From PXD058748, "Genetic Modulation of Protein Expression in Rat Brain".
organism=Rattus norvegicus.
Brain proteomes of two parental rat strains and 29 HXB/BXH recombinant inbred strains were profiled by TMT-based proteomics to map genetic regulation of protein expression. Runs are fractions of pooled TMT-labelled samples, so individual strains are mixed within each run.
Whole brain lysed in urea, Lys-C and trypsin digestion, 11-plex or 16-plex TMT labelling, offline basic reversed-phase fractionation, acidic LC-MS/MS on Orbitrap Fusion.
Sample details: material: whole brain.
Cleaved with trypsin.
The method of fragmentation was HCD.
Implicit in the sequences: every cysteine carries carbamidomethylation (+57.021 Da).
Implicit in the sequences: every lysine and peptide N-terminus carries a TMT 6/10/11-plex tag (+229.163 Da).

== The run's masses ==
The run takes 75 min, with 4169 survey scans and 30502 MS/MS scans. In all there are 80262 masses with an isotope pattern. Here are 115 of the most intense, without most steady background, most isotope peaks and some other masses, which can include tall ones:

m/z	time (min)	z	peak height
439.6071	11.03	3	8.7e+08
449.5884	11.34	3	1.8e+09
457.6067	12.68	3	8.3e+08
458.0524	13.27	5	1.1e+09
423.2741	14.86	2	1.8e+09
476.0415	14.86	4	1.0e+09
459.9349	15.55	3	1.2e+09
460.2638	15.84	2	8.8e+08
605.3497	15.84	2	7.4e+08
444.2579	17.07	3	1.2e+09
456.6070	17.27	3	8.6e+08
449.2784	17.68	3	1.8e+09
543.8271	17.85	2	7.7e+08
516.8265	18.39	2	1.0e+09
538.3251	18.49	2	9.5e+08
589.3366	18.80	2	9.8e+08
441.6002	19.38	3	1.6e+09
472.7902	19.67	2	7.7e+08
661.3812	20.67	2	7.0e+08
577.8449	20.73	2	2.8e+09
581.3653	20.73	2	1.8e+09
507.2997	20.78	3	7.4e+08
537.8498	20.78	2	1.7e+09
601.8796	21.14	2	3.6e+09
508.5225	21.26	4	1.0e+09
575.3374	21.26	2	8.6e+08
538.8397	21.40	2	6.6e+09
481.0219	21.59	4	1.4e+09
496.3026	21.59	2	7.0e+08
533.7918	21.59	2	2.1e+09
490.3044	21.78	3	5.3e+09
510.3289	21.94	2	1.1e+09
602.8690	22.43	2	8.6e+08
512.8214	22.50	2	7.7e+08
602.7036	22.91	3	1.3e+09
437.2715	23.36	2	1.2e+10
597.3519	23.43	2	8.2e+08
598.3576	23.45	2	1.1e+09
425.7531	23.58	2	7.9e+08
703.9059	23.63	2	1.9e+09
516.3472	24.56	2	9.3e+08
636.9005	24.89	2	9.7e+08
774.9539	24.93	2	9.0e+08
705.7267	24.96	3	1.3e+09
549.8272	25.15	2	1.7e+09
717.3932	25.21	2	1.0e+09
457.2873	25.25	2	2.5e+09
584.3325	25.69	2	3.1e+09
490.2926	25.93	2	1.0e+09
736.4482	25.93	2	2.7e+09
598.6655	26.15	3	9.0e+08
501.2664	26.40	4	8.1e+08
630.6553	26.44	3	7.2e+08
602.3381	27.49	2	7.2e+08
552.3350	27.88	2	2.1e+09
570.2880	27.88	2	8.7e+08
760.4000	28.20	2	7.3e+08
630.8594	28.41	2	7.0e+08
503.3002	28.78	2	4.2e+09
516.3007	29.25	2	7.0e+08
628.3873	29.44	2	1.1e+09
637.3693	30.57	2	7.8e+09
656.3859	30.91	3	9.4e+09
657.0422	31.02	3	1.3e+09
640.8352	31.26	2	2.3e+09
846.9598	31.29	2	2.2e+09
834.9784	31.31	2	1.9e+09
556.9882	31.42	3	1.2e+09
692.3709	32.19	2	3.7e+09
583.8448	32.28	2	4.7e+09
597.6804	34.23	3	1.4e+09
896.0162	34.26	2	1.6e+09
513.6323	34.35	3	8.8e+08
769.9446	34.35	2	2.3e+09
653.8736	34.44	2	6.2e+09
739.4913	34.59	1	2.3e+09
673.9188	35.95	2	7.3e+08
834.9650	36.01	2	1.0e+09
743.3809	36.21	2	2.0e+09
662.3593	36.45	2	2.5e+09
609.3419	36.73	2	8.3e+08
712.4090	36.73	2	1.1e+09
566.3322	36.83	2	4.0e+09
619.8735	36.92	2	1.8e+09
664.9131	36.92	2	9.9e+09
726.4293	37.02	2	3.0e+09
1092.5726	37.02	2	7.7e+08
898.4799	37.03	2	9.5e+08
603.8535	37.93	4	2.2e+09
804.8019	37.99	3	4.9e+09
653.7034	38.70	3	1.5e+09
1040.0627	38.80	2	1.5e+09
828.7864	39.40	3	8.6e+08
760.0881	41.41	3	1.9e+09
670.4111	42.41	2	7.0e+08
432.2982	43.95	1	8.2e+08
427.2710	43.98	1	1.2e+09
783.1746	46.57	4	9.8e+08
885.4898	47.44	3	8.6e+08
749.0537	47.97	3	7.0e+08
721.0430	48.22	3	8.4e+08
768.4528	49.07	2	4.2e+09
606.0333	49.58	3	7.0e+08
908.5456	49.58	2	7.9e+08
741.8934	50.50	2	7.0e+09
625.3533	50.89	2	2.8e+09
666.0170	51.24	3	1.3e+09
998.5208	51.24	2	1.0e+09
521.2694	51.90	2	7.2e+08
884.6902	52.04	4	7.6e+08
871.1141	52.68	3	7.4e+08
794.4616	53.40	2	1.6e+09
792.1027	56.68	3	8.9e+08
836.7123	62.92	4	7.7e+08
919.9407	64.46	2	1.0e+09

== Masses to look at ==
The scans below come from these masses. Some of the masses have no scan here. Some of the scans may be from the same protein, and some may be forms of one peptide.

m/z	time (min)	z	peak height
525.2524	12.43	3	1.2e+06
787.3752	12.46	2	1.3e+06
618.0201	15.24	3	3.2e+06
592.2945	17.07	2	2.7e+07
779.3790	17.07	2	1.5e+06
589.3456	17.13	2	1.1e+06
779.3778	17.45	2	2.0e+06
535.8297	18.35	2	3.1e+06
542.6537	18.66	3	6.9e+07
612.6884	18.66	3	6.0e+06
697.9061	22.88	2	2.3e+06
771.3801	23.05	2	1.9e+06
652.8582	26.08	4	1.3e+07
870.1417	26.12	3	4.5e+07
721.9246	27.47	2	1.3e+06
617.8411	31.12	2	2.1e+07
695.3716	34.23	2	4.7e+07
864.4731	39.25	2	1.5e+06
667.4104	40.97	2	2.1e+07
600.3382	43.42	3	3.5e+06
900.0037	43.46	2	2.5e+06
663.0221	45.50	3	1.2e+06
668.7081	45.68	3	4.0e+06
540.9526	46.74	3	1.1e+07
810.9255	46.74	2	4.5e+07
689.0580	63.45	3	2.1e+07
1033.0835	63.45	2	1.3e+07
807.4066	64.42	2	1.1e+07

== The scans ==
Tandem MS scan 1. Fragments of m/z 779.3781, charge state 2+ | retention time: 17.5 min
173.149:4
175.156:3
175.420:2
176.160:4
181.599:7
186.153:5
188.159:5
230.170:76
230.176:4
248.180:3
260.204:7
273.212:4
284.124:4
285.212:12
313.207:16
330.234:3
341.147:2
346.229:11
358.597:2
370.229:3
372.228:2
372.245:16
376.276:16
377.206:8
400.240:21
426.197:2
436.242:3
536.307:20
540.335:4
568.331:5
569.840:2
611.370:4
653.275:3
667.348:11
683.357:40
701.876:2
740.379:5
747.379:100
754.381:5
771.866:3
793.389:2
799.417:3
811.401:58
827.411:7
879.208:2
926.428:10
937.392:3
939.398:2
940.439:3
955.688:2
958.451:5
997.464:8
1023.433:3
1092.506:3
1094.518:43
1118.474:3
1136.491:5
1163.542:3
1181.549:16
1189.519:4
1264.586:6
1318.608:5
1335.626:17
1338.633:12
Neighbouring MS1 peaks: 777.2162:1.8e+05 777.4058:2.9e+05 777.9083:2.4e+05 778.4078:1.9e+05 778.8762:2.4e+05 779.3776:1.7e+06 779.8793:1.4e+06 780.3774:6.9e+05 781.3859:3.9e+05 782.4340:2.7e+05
Leading candidate: M[Oxidation]SPADGSMCK
Confidence in the match: 99%
From: Spondin-1 (Spon1, P35446)
Annotation:
230.170,tag ion
284.124,int. PAD
341.147,int. PADG
376.276,y1
377.206,b1
400.240,b2-CH4SO
436.242,a2
536.307,y2
568.331,b4-CH4SO
667.348,y3
683.357,b5-CH4SO
740.379,b6-CH4SO
747.379,precursor-CH4SO++
754.381,y4
793.389,y5-H2O
811.401,y5
827.411,b7-CH4SO
926.428,y6
958.451,b8-CH4SO
997.464,y7
1094.518,y8
1118.474,b9-CH4SO
1163.542,y9-H2O
1181.549,y9

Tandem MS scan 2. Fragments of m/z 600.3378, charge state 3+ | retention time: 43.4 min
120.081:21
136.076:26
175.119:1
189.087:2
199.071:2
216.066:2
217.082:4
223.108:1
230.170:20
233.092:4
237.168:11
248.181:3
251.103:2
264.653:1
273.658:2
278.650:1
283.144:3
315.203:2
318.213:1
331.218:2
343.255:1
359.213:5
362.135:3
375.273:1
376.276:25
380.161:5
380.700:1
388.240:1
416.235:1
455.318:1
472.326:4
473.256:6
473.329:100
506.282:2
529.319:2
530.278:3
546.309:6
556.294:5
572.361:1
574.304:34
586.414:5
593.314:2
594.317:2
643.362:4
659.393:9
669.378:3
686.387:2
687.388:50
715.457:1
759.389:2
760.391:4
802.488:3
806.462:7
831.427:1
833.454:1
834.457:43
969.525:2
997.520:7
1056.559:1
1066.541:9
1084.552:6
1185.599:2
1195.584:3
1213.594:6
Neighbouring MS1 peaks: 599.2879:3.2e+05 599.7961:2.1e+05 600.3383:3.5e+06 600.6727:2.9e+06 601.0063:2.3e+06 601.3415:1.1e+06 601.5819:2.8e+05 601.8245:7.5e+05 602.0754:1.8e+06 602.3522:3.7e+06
Leading candidate: ENTLFYSEIPK
Confidence in the match: 99%
From: dipeptidyl-peptidase IV (Dpp8, A6J5D8)
Annotation:
120.081,imm. F
136.076,imm. Y
189.087,int. SE-CO
199.071,int. SE-H2O
217.082,int. SE
223.108,int. YS-CO
230.170,tag ion
233.092,int. YS-H2O
237.168,y2++
251.103,int. YS
331.218,a1
359.213,b1
376.276,y1
455.318,y2-H2O
473.256,b2
473.329,y2
546.309,a3
556.294,b3-H2O
574.304,b3
586.414,y3
659.393,a4
669.378,b4-H2O
687.388,b4
715.457,y4
802.488,y5
806.462,a5
834.457,b5
969.525,a6
997.520,b6
1056.559,a7
1066.541,b7-H2O
1084.552,b7
1185.599,a8
1195.584,b8-H2O
1213.594,b8

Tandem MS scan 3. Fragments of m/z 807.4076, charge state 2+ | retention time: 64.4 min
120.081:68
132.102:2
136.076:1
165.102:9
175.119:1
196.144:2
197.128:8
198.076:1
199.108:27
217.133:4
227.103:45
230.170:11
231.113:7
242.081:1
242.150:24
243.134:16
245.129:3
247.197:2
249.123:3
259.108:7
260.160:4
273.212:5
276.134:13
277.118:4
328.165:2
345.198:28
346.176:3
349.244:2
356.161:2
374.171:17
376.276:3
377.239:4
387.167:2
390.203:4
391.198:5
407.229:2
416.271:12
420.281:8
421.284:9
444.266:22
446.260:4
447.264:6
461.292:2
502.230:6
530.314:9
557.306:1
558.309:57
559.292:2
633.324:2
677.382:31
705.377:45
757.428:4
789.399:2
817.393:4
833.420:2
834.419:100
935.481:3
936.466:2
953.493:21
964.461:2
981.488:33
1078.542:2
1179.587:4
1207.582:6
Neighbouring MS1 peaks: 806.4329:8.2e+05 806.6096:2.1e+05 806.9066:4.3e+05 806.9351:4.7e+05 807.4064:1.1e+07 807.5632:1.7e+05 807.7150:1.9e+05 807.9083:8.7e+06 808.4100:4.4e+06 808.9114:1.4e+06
Leading candidate: DVNFEFPEFQL
Confidence in the match: 99%
From: Small ribosomal subunit protein eS7 (Rps7, P62083)
Annotation:
120.081,imm. F
132.102,y1
199.108,int. PE-CO
217.133,int. FP-CO
227.103,int. PE
230.170,tag ion
242.150,y2-H2O
243.134,y2-NH3
245.129,int. FP
249.123,int. FE-CO
259.108,int. FE-H2O
260.160,y2
276.134,int. FQ
277.118,int. FE
345.198,b1
356.161,int. EFP-H2O
374.171,int. EFP
390.203,y3-NH3
407.229,y3
416.271,a2
444.266,b2
502.230,int. PEFQ
530.314,a3
558.309,b3
633.324,y5
677.382,a4
705.377,b4
817.393,b5-NH3
834.419,b5
953.493,a6
964.461,b6-NH3
981.488,b6
1078.542,b7
1179.587,a8
1207.582,b8

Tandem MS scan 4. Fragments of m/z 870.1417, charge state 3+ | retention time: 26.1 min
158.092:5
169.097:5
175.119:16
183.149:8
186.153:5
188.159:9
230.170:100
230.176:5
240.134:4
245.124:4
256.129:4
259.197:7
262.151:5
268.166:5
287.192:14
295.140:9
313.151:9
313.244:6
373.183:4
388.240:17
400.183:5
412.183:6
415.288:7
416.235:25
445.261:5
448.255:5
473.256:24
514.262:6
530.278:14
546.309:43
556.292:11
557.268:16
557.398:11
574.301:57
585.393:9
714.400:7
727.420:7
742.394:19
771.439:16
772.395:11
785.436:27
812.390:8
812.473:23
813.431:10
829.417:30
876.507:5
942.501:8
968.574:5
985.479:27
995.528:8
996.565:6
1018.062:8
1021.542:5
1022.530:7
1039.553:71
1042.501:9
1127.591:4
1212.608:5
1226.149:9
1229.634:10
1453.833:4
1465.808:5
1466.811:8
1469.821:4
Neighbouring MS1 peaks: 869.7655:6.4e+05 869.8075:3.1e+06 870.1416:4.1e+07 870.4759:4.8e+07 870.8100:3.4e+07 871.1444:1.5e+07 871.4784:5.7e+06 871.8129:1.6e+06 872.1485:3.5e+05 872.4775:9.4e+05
Leading candidate: GEGTPAAGDGLGKPLGPTPSQSR
Confidence in the match: 99%
From: Solute carrier family 12 member 2 (Slc12a2, E9PTX9)
Annotation:
158.092,y1-NH3
169.097,int. PA
175.119,y1
230.170,tag ion
240.134,int. PAA
245.124,y2-NH3
256.129,int. GTP
259.197,a1
262.151,y2
268.166,int. PLG
287.192,b1
295.140,int. PSQ-H2O
313.151,int. PSQ
373.183,y3-NH3
388.240,a2
400.183,int. PSQS
412.183,int. PAAGD
415.288,int. GK
416.235,b2
445.261,a3
473.256,b3
546.309,a4
556.292,b4-H2O
557.268,y5-NH3
574.301,b4
585.393,int. GLGK
714.400,a6
727.420,y12++
742.394,b6
772.395,y7
785.436,b13++
812.390,y8-NH3
812.473,y14++
813.431,b7
829.417,y8
942.501,y9
985.479,b9
1018.062,b18++
1021.542,y10-H2O
1022.530,y10-NH3
1039.553,y10
1042.501,b10
1212.608,b12
1453.833,y12

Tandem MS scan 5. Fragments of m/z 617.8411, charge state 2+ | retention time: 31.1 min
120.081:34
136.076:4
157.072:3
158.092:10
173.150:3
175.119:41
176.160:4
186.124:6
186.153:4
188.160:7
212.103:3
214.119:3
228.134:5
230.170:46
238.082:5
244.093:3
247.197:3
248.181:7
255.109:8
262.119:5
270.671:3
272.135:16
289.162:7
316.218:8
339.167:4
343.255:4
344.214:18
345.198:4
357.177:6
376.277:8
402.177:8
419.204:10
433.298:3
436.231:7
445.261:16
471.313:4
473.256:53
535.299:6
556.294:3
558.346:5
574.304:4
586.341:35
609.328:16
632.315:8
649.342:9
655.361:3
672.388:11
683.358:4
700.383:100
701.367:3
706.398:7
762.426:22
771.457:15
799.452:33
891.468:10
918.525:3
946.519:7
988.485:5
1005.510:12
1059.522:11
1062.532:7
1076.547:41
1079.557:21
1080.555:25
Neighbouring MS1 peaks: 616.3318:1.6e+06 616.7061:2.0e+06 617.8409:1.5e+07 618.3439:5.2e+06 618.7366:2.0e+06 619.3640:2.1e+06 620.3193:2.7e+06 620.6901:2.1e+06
Leading candidate: NELNVFNR
Confidence in the match: 99%
From: Kinesin-like protein KIF21A (Kif21a, D3ZCG2)
Annotation:
120.081,imm. F
158.092,y1-NH3
175.119,y1
186.124,int. NV-CO
214.119,int. NV
228.134,int. LN
230.170,tag ion
262.119,int. FN
272.135,y2-NH3
289.162,y2
316.218,a1
339.167,int. ELN-H2O
344.214,b1
357.177,int. ELN
419.204,y3-NH3
436.231,y3
445.261,a2
473.256,b2
535.299,y4
558.346,a3
586.341,b3
609.328,precursor-NH3++
632.315,y5-NH3
649.342,y5
672.388,a4
683.358,b4-NH3
700.383,b4
762.426,y6
771.457,a5
799.452,b5
891.468,y7
918.525,a6
946.519,b6

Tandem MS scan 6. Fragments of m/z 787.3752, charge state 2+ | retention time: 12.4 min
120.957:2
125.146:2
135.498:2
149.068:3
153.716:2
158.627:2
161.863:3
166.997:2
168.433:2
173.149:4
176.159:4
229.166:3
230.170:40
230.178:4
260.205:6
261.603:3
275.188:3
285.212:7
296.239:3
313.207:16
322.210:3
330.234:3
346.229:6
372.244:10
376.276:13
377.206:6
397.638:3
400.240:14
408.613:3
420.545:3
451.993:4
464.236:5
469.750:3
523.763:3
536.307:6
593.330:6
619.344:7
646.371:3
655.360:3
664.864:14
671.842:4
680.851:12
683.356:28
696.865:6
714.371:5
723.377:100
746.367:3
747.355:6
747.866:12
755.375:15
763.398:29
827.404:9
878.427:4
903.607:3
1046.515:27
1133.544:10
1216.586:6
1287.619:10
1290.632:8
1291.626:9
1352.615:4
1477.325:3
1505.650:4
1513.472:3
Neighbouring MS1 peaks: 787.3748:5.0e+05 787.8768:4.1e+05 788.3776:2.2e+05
Against scan 1, this peptide measures about 15.99 Da heavier. The peaks in common include that scan's b1, y1 and y2.
Leading candidate: M[Oxidation]SPADGSM[Oxidation]CK
Confidence in the match: 90%
From: Spondin-1 (Spon1, P35446)
Annotation:
230.170,tag ion
376.276,y1
377.206,b1
400.240,b2-CH4SO
464.236,b2
536.307,y2
619.344,y3-CH4SO
683.356,b5-CH4SO
747.355,b5
755.375,precursor-CH4SO++
763.398,y5-CH4SO
878.427,y6-CH4SO
1046.515,y8-CH4SO
1133.544,y9-CH4SO

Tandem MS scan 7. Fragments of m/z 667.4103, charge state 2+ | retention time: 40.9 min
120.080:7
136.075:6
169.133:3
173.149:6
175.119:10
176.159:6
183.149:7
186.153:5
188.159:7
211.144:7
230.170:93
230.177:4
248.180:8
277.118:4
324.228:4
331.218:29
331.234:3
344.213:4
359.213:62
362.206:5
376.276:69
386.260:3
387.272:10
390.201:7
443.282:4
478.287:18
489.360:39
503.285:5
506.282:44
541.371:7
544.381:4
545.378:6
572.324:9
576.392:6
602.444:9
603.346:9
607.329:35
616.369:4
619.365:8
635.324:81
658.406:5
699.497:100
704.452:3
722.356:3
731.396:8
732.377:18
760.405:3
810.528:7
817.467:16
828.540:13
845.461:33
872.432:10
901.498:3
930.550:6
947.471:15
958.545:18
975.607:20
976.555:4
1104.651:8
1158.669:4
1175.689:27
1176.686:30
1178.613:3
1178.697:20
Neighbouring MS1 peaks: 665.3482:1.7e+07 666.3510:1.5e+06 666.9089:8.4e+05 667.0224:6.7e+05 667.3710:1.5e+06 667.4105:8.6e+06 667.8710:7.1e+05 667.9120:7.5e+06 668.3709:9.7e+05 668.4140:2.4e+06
Leading candidate: EFEPLLK
Confidence in the match: 99%
From: UDP-N-acetylhexosamine pyrophosphorylase-like protein 1 (Uap1l1, B5DEH4)
Annotation:
120.080,imm. F
183.149,int. PL-CO
211.144,int. PL
230.170,tag ion
277.118,int. FE
324.228,int. PLL
331.218,a1
359.213,b1
376.276,y1
478.287,a2
489.360,y2
506.282,b2
602.444,y3
607.329,a3
635.324,b3
658.406,precursor-H2O++
699.497,y4
732.377,b4
810.528,y5-H2O
817.467,a5
828.540,y5
845.461,b5
930.550,a6
958.545,b6
975.607,y6

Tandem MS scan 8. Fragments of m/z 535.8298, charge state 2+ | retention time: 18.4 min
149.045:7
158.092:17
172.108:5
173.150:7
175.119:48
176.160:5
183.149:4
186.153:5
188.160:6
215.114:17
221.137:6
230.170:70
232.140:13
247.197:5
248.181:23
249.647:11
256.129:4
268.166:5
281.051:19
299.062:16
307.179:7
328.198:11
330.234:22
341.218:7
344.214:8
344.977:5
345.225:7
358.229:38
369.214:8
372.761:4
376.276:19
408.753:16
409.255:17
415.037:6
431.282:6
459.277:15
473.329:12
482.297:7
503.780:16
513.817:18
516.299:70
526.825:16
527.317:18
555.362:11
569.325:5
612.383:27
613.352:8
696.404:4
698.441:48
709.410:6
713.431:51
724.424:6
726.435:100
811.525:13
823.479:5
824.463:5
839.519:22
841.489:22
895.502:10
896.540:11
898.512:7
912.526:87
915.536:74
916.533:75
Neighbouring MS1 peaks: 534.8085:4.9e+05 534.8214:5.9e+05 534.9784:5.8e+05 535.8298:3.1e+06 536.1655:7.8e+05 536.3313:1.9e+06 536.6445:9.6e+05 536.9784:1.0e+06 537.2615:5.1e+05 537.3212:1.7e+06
Leading candidate: QTGPLIGR
Confidence in the match: 99%
From: Teneurin transmembrane protein 1 (Tenm1, A0ABK0LR19)
Annotation:
158.092,y1-NH3
175.119,y1
215.114,y2-NH3
230.170,tag ion
232.140,y2
256.129,int. TGP
268.166,int. GPL
328.198,y3-NH3
330.234,a1
345.225,y3
358.229,b1
369.214,int. TGPL
431.282,a2
459.277,b2
516.299,b3
526.825,precursor-H2O++
527.317,precursor-NH3++
555.362,y5
612.383,y6
613.352,b4
696.404,y7-NH3
698.441,a5
709.410,b5-NH3
713.431,y7
726.435,b5
811.525,a6
839.519,b6
896.540,b7

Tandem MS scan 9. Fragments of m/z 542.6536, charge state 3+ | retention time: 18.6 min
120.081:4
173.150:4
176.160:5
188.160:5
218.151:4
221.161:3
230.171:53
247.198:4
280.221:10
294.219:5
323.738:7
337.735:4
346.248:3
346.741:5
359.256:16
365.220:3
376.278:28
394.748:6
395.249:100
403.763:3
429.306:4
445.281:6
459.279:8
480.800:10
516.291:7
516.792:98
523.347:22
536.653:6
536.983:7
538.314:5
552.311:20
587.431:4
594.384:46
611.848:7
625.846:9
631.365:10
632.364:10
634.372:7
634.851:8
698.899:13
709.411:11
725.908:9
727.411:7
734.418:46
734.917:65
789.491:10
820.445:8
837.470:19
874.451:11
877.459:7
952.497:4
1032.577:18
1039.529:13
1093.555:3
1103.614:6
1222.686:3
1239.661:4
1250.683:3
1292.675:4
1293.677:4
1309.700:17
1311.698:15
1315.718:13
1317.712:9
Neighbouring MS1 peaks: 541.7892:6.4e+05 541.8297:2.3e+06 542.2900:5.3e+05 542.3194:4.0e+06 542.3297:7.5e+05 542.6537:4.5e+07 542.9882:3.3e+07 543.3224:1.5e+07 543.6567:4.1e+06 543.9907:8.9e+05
Leading candidate: KSDQDAFK
Confidence in the match: 99%
From: Solute carrier family 12 member 2 (Slc12a2, E9PTX9)
Annotation:
120.081,imm. F
230.171,tag ion
294.219,b1++
337.735,b2++
376.278,y1
395.249,b3++
459.279,b4++
516.792,b5++
523.347,y2
536.653,precursor-H2O+++
536.983,precursor-NH3+++
552.311,b6++
587.431,b1
594.384,y3
625.846,b7++
709.411,y4
789.491,b3
820.445,y5-NH3
837.470,y5
952.497,y6
1032.577,b5
1039.529,y7
1103.614,b6
1222.686,a7
1250.683,b7

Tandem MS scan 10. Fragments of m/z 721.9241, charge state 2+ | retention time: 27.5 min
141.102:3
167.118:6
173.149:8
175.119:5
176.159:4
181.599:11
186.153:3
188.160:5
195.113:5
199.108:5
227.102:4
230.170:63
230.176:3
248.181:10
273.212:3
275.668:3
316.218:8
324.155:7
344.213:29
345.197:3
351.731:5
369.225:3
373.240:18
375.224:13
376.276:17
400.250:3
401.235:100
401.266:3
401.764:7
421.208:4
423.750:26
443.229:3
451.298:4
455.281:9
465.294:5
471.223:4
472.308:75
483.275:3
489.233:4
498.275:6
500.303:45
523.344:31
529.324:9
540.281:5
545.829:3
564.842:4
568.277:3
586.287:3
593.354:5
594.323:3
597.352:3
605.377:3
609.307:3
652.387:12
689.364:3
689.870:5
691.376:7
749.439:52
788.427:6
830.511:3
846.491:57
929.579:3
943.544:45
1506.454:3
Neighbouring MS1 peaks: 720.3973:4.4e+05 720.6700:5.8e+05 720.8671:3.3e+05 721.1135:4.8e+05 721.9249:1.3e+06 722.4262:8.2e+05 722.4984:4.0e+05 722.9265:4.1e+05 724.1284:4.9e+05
Leading candidate: NGVPPPEFK
Confidence in the match: 99%
From: Kinesin-like protein KIF21A (Kif21a, D3ZCG2)
Annotation:
167.118,int. PP-CO
195.113,int. PP
199.108,int. PE-CO
227.102,int. PE
230.170,tag ion
316.218,a1
324.155,int. PPE
344.213,b1
373.240,a2
375.224,y4++
376.276,y1
401.235,b2
421.208,int. PPPE
423.750,y5++
471.223,int. PPEF
472.308,a3
483.275,b3-NH3
500.303,b3
523.344,y2
568.277,int. PPPEF
597.352,b4
652.387,y3
749.439,y4
846.491,y5
943.544,y6

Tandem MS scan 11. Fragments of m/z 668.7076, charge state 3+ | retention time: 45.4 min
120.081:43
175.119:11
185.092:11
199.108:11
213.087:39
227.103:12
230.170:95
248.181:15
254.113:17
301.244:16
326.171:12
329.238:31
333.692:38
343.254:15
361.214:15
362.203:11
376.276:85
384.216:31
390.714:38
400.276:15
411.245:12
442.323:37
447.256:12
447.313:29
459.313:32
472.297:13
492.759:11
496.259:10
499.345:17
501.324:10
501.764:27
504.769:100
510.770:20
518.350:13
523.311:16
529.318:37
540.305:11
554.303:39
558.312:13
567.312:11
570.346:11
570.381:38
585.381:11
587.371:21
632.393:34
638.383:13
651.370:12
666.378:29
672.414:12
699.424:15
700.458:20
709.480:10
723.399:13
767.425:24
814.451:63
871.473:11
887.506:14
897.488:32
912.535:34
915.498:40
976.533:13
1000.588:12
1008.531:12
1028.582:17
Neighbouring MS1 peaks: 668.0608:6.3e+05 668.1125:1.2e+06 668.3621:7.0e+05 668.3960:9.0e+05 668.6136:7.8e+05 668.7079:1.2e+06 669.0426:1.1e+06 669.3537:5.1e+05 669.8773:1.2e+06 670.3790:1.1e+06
Leading candidate: VLQEDTLPDLQM[Oxidation]K
Confidence in the match: 99%
From: Basigin (Bsg, P26453)
Annotation:
230.170,tag ion
301.244,a1
326.171,int. LPD
329.238,b1
376.276,y1
442.323,b2
459.313,y2-CH4SO
523.311,y2
570.381,b3
587.371,y3-CH4SO
651.370,y3
699.424,b4
700.458,y4-CH4SO
814.451,b5
887.506,a6
897.488,b6-H2O
912.535,y6-CH4SO
915.498,b6
976.533,y6
1000.588,a7
1028.582,b7

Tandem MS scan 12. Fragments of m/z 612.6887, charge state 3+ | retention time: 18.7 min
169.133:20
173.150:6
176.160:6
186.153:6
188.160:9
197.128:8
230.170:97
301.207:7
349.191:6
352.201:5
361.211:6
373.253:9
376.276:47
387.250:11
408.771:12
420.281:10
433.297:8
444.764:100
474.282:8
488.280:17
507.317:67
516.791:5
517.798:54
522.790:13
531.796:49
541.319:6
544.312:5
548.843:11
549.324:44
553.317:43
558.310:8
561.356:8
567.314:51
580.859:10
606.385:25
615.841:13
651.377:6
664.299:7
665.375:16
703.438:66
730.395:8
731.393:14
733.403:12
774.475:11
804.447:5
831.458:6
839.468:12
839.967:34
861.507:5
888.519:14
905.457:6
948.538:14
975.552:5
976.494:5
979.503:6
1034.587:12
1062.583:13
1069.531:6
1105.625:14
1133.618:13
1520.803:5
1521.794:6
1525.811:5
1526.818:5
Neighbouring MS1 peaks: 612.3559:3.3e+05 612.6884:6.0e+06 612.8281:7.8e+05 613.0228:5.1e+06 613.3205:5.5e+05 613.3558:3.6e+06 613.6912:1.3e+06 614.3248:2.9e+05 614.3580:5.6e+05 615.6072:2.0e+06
Leading candidate: GKEDSSAPVMK
Confidence in the match: 99%
From: DIS3-like exonuclease 2 (Dis3l2, A0A0G2K6W6)
Annotation:
169.133,int. PV-CO
197.128,int. PV
230.170,tag ion
376.276,y1
387.250,b3++
444.764,b4++
488.280,b5++
507.317,y2
522.790,b6-H2O++
531.796,b6++
558.310,b7-H2O++
567.314,b7++
606.385,y3
615.841,b8++
665.375,b9++
703.438,y4
774.475,y5
861.507,y6
888.519,b4
948.538,y7
975.552,b5
1034.587,a6
1062.583,b6
1105.625,a7
1133.618,b7

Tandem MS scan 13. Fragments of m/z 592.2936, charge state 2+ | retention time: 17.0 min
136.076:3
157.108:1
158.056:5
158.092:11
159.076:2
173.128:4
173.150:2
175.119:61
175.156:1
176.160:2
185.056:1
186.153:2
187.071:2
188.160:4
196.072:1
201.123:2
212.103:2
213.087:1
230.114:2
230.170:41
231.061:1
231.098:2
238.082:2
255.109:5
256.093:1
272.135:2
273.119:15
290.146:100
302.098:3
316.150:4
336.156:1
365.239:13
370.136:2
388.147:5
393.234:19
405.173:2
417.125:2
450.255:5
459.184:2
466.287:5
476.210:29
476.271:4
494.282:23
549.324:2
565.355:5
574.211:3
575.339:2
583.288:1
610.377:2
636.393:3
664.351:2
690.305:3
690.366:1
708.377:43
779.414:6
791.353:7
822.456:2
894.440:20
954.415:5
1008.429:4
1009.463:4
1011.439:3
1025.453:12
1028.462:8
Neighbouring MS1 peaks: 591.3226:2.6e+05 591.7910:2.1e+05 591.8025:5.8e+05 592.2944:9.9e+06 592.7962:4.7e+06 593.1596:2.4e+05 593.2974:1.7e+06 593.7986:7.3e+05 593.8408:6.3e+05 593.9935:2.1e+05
Leading candidate: YTVDADDR
Confidence in the match: 99%
From: Basigin (Bsg, P26453)
Annotation:
136.076,imm. Y
157.108,y1-H2O
158.092,y1-NH3
159.076,int. DA-CO
173.128,int. TV-CO
175.119,y1
187.071,int. DA
201.123,int. TV
230.170,tag ion
231.061,int. DD
272.135,y2-H2O
273.119,y2-NH3
290.146,y2
302.098,int. DAD
316.150,int. TVD
365.239,a1
388.147,y3-NH3
393.234,b1
405.173,y3
417.125,int. DADD
459.184,y4-NH3
466.287,a2
476.210,y4
476.271,b2-H2O
494.282,b2
565.355,a3
574.211,y5-NH3
575.339,b3-H2O
583.288,precursor-H2O++
690.305,y6
690.366,b4-H2O
708.377,b4
779.414,b5
791.353,y7
894.440,b6
1009.463,b7

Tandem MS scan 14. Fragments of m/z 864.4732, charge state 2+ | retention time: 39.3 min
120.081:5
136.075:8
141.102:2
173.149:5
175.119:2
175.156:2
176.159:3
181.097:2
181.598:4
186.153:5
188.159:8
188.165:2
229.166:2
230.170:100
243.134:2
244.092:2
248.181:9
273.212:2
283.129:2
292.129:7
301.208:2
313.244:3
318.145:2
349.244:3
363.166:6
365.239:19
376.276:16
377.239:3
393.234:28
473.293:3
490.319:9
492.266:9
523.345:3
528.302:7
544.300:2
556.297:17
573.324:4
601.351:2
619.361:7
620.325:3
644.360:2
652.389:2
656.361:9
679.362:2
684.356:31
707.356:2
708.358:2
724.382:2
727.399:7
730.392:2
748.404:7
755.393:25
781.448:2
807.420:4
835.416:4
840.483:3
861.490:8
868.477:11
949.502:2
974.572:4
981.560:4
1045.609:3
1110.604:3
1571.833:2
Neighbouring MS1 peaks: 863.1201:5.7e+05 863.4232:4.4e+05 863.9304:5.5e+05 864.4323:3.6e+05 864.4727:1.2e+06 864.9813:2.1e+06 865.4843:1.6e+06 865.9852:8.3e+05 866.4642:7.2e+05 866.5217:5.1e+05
Leading candidate: FDQSQIQEFK
Confidence in the match: 90%
From: Myosin regulatory light chain RLC-A (Rlc-a, P13832) (or a close relative)
Annotation:
120.081,imm. F
230.170,tag ion
349.244,a1
376.276,y1
377.239,b1
492.266,b2
523.345,y2
620.325,b3
652.389,y3
679.362,a4
707.356,b4
807.420,a5
835.416,b5

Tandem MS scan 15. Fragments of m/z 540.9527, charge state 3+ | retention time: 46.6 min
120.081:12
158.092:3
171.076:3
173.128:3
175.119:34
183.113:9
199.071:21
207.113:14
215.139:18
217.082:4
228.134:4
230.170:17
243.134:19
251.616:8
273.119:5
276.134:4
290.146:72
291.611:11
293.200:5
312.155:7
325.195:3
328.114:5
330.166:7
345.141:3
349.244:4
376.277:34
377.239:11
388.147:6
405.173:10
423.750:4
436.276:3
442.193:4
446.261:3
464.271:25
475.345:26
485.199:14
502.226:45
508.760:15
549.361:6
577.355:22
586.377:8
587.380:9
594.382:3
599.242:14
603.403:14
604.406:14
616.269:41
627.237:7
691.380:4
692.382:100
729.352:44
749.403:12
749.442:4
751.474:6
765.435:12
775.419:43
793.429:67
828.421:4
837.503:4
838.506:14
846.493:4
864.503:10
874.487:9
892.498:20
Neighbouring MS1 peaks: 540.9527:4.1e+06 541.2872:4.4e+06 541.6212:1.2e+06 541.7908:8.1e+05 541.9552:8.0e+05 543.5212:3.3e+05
Leading candidate: FSLDTVINPDDR
Confidence in the match: 99%
From: Iron-sulfur cluster assembly 2 homolog, mitochondrial (Isca2, A6JDY3)
Annotation:
120.081,imm. F
158.092,y1-NH3
175.119,y1
199.071,int. DT-H2O
217.082,int. DT
228.134,int. IN
230.170,tag ion
251.616,y4++
273.119,y2-NH3
290.146,y2
312.155,int. LDT-H2O
328.114,int. PDD
330.166,int. LDT
349.244,a1
377.239,b1
388.147,y3-NH3
405.173,y3
436.276,a2
446.261,b2-H2O
464.271,b2
485.199,y4-NH3
502.226,y4
549.361,a3
577.355,b3
599.242,y5-NH3
616.269,y5
692.382,b4
729.352,y6
765.435,a5
775.419,b5-H2O
793.429,b5
828.421,y7
864.503,a6
874.487,b6-H2O
892.498,b6

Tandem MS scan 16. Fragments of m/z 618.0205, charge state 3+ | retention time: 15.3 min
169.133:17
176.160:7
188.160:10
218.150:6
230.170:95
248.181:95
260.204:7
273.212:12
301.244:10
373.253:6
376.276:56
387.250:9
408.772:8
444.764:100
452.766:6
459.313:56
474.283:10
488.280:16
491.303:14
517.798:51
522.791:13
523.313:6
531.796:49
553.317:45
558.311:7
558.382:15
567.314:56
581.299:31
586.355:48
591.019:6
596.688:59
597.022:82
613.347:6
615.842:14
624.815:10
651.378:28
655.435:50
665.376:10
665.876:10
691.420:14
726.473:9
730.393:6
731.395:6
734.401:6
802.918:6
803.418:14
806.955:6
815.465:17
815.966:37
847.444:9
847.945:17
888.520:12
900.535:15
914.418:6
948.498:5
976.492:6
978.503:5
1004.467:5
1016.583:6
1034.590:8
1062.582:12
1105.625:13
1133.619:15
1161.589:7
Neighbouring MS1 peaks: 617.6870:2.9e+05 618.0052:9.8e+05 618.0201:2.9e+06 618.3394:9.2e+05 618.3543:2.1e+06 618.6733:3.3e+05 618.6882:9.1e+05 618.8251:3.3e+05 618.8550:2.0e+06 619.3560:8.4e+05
Compared with scan 12, the neutral mass is about 16.00 Da heavier. Recurring here: scan 12's b5++, b6, b6++, b7, b7++, b8++, b9++ and y1. Shifted by that mass: that scan's y2 to 523.313.
Leading candidate: GKEDSSAPVM[Oxidation]K
Confidence in the match: 99%
From: DIS3-like exonuclease 2 (Dis3l2, A0A0G2K6W6)
Annotation:
230.170,tag ion
376.276,y1
387.250,b3++
444.764,b4++
459.313,y2-CH4SO
488.280,b5++
522.791,b6-H2O++
523.313,y2
531.796,b6++
558.311,b7-H2O++
558.382,y3-CH4SO
567.314,b7++
596.688,precursor-CH4SO+++
597.022,precursor-CH4SO+++ 13C
615.842,b8++
655.435,y4-CH4SO
665.376,b9++
665.876,b9++ 13C
726.473,y5-CH4SO
888.520,b4
900.535,y7-CH4SO
1034.590,a6
1062.582,b6
1105.625,a7
1133.619,b7

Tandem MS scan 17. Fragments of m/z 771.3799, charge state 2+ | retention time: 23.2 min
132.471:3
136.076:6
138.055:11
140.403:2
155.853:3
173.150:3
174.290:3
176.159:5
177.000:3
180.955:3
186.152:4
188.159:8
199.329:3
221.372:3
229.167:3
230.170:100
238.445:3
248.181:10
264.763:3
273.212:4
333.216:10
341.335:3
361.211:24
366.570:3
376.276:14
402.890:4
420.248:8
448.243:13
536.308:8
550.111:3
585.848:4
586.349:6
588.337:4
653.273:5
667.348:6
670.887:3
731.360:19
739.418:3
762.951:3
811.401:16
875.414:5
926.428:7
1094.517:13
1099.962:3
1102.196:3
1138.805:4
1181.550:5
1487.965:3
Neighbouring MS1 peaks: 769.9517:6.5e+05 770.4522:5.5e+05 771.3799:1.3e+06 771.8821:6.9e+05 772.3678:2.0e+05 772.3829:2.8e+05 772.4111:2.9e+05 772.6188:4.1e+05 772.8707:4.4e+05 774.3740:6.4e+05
Against scan 1, this peptide measures about 16.00 Da lighter. Recurring here: that scan's y1, y2, y3, y5, y6, y8 and y9. Shifted by that mass: that scan's b1 to 361.211.
Leading candidate: MSPADGSMCK
Confidence in the match: 99%
From: Spondin-1 (Spon1, P35446)
Annotation:
230.170,tag ion
333.216,a1
361.211,b1
376.276,y1
420.248,a2
448.243,b2
536.308,y2
667.348,y3
731.360,b5
811.401,y5
875.414,b7
926.428,y6
1094.517,y8
1181.550,y9

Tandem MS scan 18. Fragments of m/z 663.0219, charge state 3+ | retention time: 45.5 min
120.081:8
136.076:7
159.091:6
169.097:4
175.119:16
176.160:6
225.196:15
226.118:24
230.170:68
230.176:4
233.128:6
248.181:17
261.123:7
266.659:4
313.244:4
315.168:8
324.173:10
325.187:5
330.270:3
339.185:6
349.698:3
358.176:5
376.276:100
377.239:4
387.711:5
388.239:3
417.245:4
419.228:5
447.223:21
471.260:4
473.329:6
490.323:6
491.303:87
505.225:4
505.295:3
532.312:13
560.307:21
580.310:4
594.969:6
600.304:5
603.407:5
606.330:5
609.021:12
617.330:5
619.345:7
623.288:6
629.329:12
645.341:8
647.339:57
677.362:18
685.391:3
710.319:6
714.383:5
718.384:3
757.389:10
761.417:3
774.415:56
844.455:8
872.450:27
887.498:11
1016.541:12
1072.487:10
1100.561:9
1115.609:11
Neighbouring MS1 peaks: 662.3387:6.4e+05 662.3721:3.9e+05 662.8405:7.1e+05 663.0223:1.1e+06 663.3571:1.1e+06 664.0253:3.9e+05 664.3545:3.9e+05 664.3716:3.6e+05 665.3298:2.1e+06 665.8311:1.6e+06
Leading candidate: GCISPQVELPPYLER
Confidence in the match: 99%
From: WD and tetratricopeptide repeats protein 1 (Wdtc1, A6ISW4)
Annotation:
136.076,imm. Y
175.119,y1
230.170,tag ion
325.187,int. PQV
339.185,y5++
358.176,int. PPY
387.711,y6++
417.245,y3
419.228,a2
447.223,b2
471.260,int. LPPY
532.312,a3
560.307,b3
580.310,y4
600.304,int. PPYLE
619.345,a4
629.329,b4-H2O
647.339,b4
677.362,y5
714.383,y12++
757.389,y6-NH3
774.415,y6
844.455,a6
872.450,b6
887.498,y7
1016.541,y8
1100.561,b8
1115.609,y9

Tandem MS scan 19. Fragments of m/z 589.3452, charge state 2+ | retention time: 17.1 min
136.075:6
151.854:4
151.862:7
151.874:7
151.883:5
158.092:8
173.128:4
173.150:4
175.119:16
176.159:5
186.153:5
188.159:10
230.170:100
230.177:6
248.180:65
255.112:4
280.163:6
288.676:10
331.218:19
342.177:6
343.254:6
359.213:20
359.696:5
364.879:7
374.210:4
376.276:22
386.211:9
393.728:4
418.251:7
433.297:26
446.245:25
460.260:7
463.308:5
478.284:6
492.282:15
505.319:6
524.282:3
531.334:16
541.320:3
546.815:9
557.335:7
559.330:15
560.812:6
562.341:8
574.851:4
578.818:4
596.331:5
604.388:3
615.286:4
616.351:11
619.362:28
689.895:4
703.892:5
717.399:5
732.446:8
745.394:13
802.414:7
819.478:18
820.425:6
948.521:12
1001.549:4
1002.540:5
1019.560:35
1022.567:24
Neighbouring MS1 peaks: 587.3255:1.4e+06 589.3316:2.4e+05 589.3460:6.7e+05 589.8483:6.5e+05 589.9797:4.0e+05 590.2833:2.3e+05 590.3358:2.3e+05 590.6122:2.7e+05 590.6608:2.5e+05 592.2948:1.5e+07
Leading candidate: ESIGEGK
Confidence in the match: 99%
From: Myelin-oligodendrocyte glycoprotein (Mog, Q63345)
Annotation:
230.170,tag ion
331.218,a1
359.213,b1
376.276,y1
418.251,a2
433.297,y2
446.245,b2
531.334,a3
541.320,b3-H2O
559.330,b3
562.341,y3
616.351,b4
619.362,y4
717.399,a5
732.446,y5
745.394,b5
802.414,b6
819.478,y6

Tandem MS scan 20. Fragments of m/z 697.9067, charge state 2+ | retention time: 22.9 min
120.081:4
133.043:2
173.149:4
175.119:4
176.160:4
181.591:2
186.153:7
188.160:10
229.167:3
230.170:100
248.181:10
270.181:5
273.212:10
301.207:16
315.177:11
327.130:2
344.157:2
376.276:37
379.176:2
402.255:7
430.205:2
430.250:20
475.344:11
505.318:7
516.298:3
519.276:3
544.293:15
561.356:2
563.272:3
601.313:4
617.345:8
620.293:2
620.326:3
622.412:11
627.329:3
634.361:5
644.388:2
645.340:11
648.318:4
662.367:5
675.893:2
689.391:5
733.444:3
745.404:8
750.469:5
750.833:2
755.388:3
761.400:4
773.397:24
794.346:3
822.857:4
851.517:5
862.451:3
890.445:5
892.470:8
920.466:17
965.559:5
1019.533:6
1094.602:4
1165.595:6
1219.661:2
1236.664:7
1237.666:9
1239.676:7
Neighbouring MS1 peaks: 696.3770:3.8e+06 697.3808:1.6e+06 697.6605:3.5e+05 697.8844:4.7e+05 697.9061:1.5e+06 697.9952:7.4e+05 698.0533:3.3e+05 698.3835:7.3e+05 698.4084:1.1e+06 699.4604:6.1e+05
Leading candidate: AENTQFVK
Confidence in the match: 99%
From: Heme oxygenase 2 (Hmox2, P23711) (or a close relative)
Annotation:
120.081,imm. F
230.170,tag ion
273.212,a1
301.207,b1
344.157,int. NTQ
376.276,y1
402.255,a2
430.250,b2
475.344,y2
516.298,a3
544.293,b3
617.345,a4
622.412,y3
627.329,b4-H2O
645.340,b4
689.391,precursor-NH3++
733.444,y4-NH3
745.404,a5
750.469,y4
755.388,b5-H2O
773.397,b5
851.517,y5
892.470,a6
920.466,b6
965.559,y6
1019.533,b7
1094.602,y7

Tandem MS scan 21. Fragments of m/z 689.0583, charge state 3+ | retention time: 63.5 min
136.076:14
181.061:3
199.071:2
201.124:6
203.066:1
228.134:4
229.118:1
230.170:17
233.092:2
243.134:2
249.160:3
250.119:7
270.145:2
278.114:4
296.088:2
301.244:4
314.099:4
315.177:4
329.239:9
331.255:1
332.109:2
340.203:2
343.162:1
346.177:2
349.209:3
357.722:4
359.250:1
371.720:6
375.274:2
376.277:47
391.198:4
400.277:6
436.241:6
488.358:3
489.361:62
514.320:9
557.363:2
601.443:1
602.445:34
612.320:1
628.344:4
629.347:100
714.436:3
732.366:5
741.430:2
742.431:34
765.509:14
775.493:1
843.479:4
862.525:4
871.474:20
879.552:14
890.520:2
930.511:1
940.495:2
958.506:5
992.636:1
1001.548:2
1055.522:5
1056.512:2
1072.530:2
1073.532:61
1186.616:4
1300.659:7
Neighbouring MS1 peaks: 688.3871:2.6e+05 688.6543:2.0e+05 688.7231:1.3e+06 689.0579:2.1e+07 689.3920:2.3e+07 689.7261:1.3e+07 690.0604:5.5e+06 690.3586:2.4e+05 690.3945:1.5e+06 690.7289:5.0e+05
Leading candidate: VANDIESDINYLLK
Confidence in the match: 99%
From: Angiotensin-converting enzyme (Ace, P47820)
Annotation:
136.076,imm. Y
201.124,int. DI-CO
203.066,int. SD
228.134,int. IN
229.118,int. DI
230.170,tag ion
243.134,int. IE
250.119,int. NY-CO
278.114,int. NY
301.244,a1
314.099,int. ESD-H2O
329.239,b1
332.109,int. ESD
343.162,int. NDI
359.250,y1-NH3
376.277,y1
391.198,int. INY
400.277,b2
489.361,y2
514.320,b3
602.445,y3
612.320,b4-NH3
629.347,b4
714.436,a5
742.431,b5
765.509,y4
843.479,a6
862.525,y5-NH3
871.474,b6
879.552,y5
930.511,a7
940.495,b7-H2O
958.506,b7
992.636,y6
1055.522,b8-H2O
1056.512,b8-NH3
1073.532,b8
1186.616,b9
1300.659,b10

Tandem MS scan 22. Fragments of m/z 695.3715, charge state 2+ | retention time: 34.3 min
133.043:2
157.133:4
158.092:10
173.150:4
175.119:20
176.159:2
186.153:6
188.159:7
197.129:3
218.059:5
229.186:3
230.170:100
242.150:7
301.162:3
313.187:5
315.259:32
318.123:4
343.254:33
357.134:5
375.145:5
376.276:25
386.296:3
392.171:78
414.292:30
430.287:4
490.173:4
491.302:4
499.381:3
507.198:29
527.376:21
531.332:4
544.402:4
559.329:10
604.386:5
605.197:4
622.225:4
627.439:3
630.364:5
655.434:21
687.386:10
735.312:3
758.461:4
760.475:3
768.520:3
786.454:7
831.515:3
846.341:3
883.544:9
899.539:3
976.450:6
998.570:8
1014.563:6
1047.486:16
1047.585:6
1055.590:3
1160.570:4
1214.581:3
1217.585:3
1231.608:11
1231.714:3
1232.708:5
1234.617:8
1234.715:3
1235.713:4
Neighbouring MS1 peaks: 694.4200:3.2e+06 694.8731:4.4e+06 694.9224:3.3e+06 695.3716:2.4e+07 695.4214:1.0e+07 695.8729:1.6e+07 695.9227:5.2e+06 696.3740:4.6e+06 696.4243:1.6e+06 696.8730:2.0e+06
Leading candidate: IALQLDDGCR
Confidence in the match: 99%
From: Tether containing UBX domain for GLUT4 (Aspscr1, A6HLH6)
Annotation:
133.043,imm. C(cam)
158.092,y1-NH3
175.119,y1
218.059,int. GC
230.170,tag ion
242.150,int. LQ
313.187,int. ALQ
315.259,a1
318.123,y2-NH3
343.254,b1
375.145,y3-NH3
386.296,a2
392.171,y3
414.292,b2
490.173,y4-NH3
499.381,a3
507.198,y4
527.376,b3
605.197,y5-NH3
622.225,y5
627.439,a4
655.434,b4
735.312,y6
768.520,b5
846.341,y7-NH3
883.544,b6
976.450,y8
998.570,b7
1047.486,y9
1055.590,b8
Probably mixed in: LSEAGVLDK, charge 2, m/z 695.42; its peaks: y1 376.276, b2 430.287, y2 491.302, b3 559.329, y3 604.386, b4 630.364, b5 687.386, y5 760.475, b6 786.454, y6 831.515, b7 899.539, b8 1014.563, y8 1047.585

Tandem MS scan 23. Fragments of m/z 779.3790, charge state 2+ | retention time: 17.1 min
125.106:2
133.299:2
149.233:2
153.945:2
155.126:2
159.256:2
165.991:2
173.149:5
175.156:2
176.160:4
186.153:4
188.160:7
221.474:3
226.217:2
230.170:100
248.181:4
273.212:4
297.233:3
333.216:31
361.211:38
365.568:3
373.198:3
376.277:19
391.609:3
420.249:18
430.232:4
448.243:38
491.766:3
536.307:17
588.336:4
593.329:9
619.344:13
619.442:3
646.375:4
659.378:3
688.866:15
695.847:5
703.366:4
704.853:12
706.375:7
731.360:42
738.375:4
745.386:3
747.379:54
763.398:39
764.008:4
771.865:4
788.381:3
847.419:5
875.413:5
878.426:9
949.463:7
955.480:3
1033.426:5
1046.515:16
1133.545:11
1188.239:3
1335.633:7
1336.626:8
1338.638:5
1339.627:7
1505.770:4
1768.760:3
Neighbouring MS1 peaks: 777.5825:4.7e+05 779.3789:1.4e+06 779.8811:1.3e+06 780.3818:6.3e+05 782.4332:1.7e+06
Relative to scan 6, the neutral mass is about 15.99 Da lighter. The peaks in common include that scan's y1 and y2. Shifted by that mass: scan 6's b1 to 361.211, b2 to 448.243, b5 to 731.360.
Leading candidate: MSPADGSM[Oxidation]CK
Confidence in the match: 99%
From: Spondin-1 (Spon1, P35446)
Annotation:
230.170,tag ion
333.216,a1
361.211,b1
376.277,y1
420.249,a2
430.232,b2-H2O
448.243,b2
536.307,y2
619.344,y3-CH4SO
703.366,a5
706.375,y4-CH4SO
731.360,b5
747.379,precursor-CH4SO++
763.398,y5-CH4SO
788.381,b6
847.419,a7
875.413,b7
878.426,y6-CH4SO
949.463,y7-CH4SO
1046.515,y8-CH4SO
1133.545,y9-CH4SO

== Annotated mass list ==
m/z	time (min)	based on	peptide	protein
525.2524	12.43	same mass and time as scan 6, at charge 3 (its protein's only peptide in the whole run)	M[Oxidation]SPADGSM[Oxidation]CK	Spon1 (rests on one peptide)
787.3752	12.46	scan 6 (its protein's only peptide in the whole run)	M[Oxidation]SPADGSM[Oxidation]CK	Spon1 (rests on one peptide)
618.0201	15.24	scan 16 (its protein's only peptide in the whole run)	GKEDSSAPVM[Oxidation]K	Dis3l2 (rests on one peptide)
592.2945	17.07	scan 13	YTVDADDR	Bsg
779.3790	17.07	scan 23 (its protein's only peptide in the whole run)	MSPADGSM[Oxidation]CK	Spon1 (rests on one peptide)
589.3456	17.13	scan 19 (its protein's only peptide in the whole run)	ESIGEGK	Mog (rests on one peptide)
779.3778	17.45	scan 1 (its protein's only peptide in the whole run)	M[Oxidation]SPADGSMCK	Spon1 (rests on one peptide)
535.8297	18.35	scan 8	QTGPLIGR	Tenm1
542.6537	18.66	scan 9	KSDQDAFK	Slc12a2
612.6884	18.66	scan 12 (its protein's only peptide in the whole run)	GKEDSSAPVMK	Dis3l2 (rests on one peptide)
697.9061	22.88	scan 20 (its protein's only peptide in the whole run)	AENTQFVK	Hmox2 (or a close relative) (rests on one peptide)
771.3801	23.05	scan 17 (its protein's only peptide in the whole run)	MSPADGSMCK	Spon1 (rests on one peptide)
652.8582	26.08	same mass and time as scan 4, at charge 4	GEGTPAAGDGLGKPLGPTPSQSR	Slc12a2
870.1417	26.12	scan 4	GEGTPAAGDGLGKPLGPTPSQSR	Slc12a2
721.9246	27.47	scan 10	NGVPPPEFK	Kif21a
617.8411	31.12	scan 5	NELNVFNR	Kif21a
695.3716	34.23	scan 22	IALQLDDGCR	Aspscr1
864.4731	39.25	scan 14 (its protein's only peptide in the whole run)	FDQSQIQEFK	Rlc-a (or a close relative) (rests on one peptide)
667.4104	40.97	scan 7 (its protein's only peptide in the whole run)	EFEPLLK	Uap1l1 (rests on one peptide)
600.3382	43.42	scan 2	ENTLFYSEIPK	Dpp8
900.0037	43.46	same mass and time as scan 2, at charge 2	ENTLFYSEIPK	Dpp8
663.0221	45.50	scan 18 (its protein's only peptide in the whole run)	GCISPQVELPPYLER	Wdtc1 (rests on one peptide)
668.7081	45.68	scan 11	VLQEDTLPDLQM[Oxidation]K	Bsg
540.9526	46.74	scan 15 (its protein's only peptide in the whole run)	FSLDTVINPDDR	Isca2 (rests on one peptide)
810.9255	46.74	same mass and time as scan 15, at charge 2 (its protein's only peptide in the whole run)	FSLDTVINPDDR	Isca2 (rests on one peptide)
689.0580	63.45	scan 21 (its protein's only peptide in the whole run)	VANDIESDINYLLK	Ace (rests on one peptide)
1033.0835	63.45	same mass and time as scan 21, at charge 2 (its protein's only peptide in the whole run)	VANDIESDINYLLK	Ace (rests on one peptide)
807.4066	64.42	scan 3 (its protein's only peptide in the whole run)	DVNFEFPEFQL	Rps7 (rests on one peptide)

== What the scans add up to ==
- Scans 4 and 9: 2 peptides of Solute carrier family 12 member 2 (Slc12a2, E9PTX9). These scans cover residues 54-76 and 950-957 of its 1203 residues.
- Scans 5 and 10: 2 peptides of Kinesin-like protein KIF21A (Kif21a, D3ZCG2). These scans cover residues 135-143 and 1284-1291 of its 1672 residues.
- Scans 11 and 13: 2 peptides of Basigin (Bsg, P26453). These scans cover residues 177-197 of its 388 residues.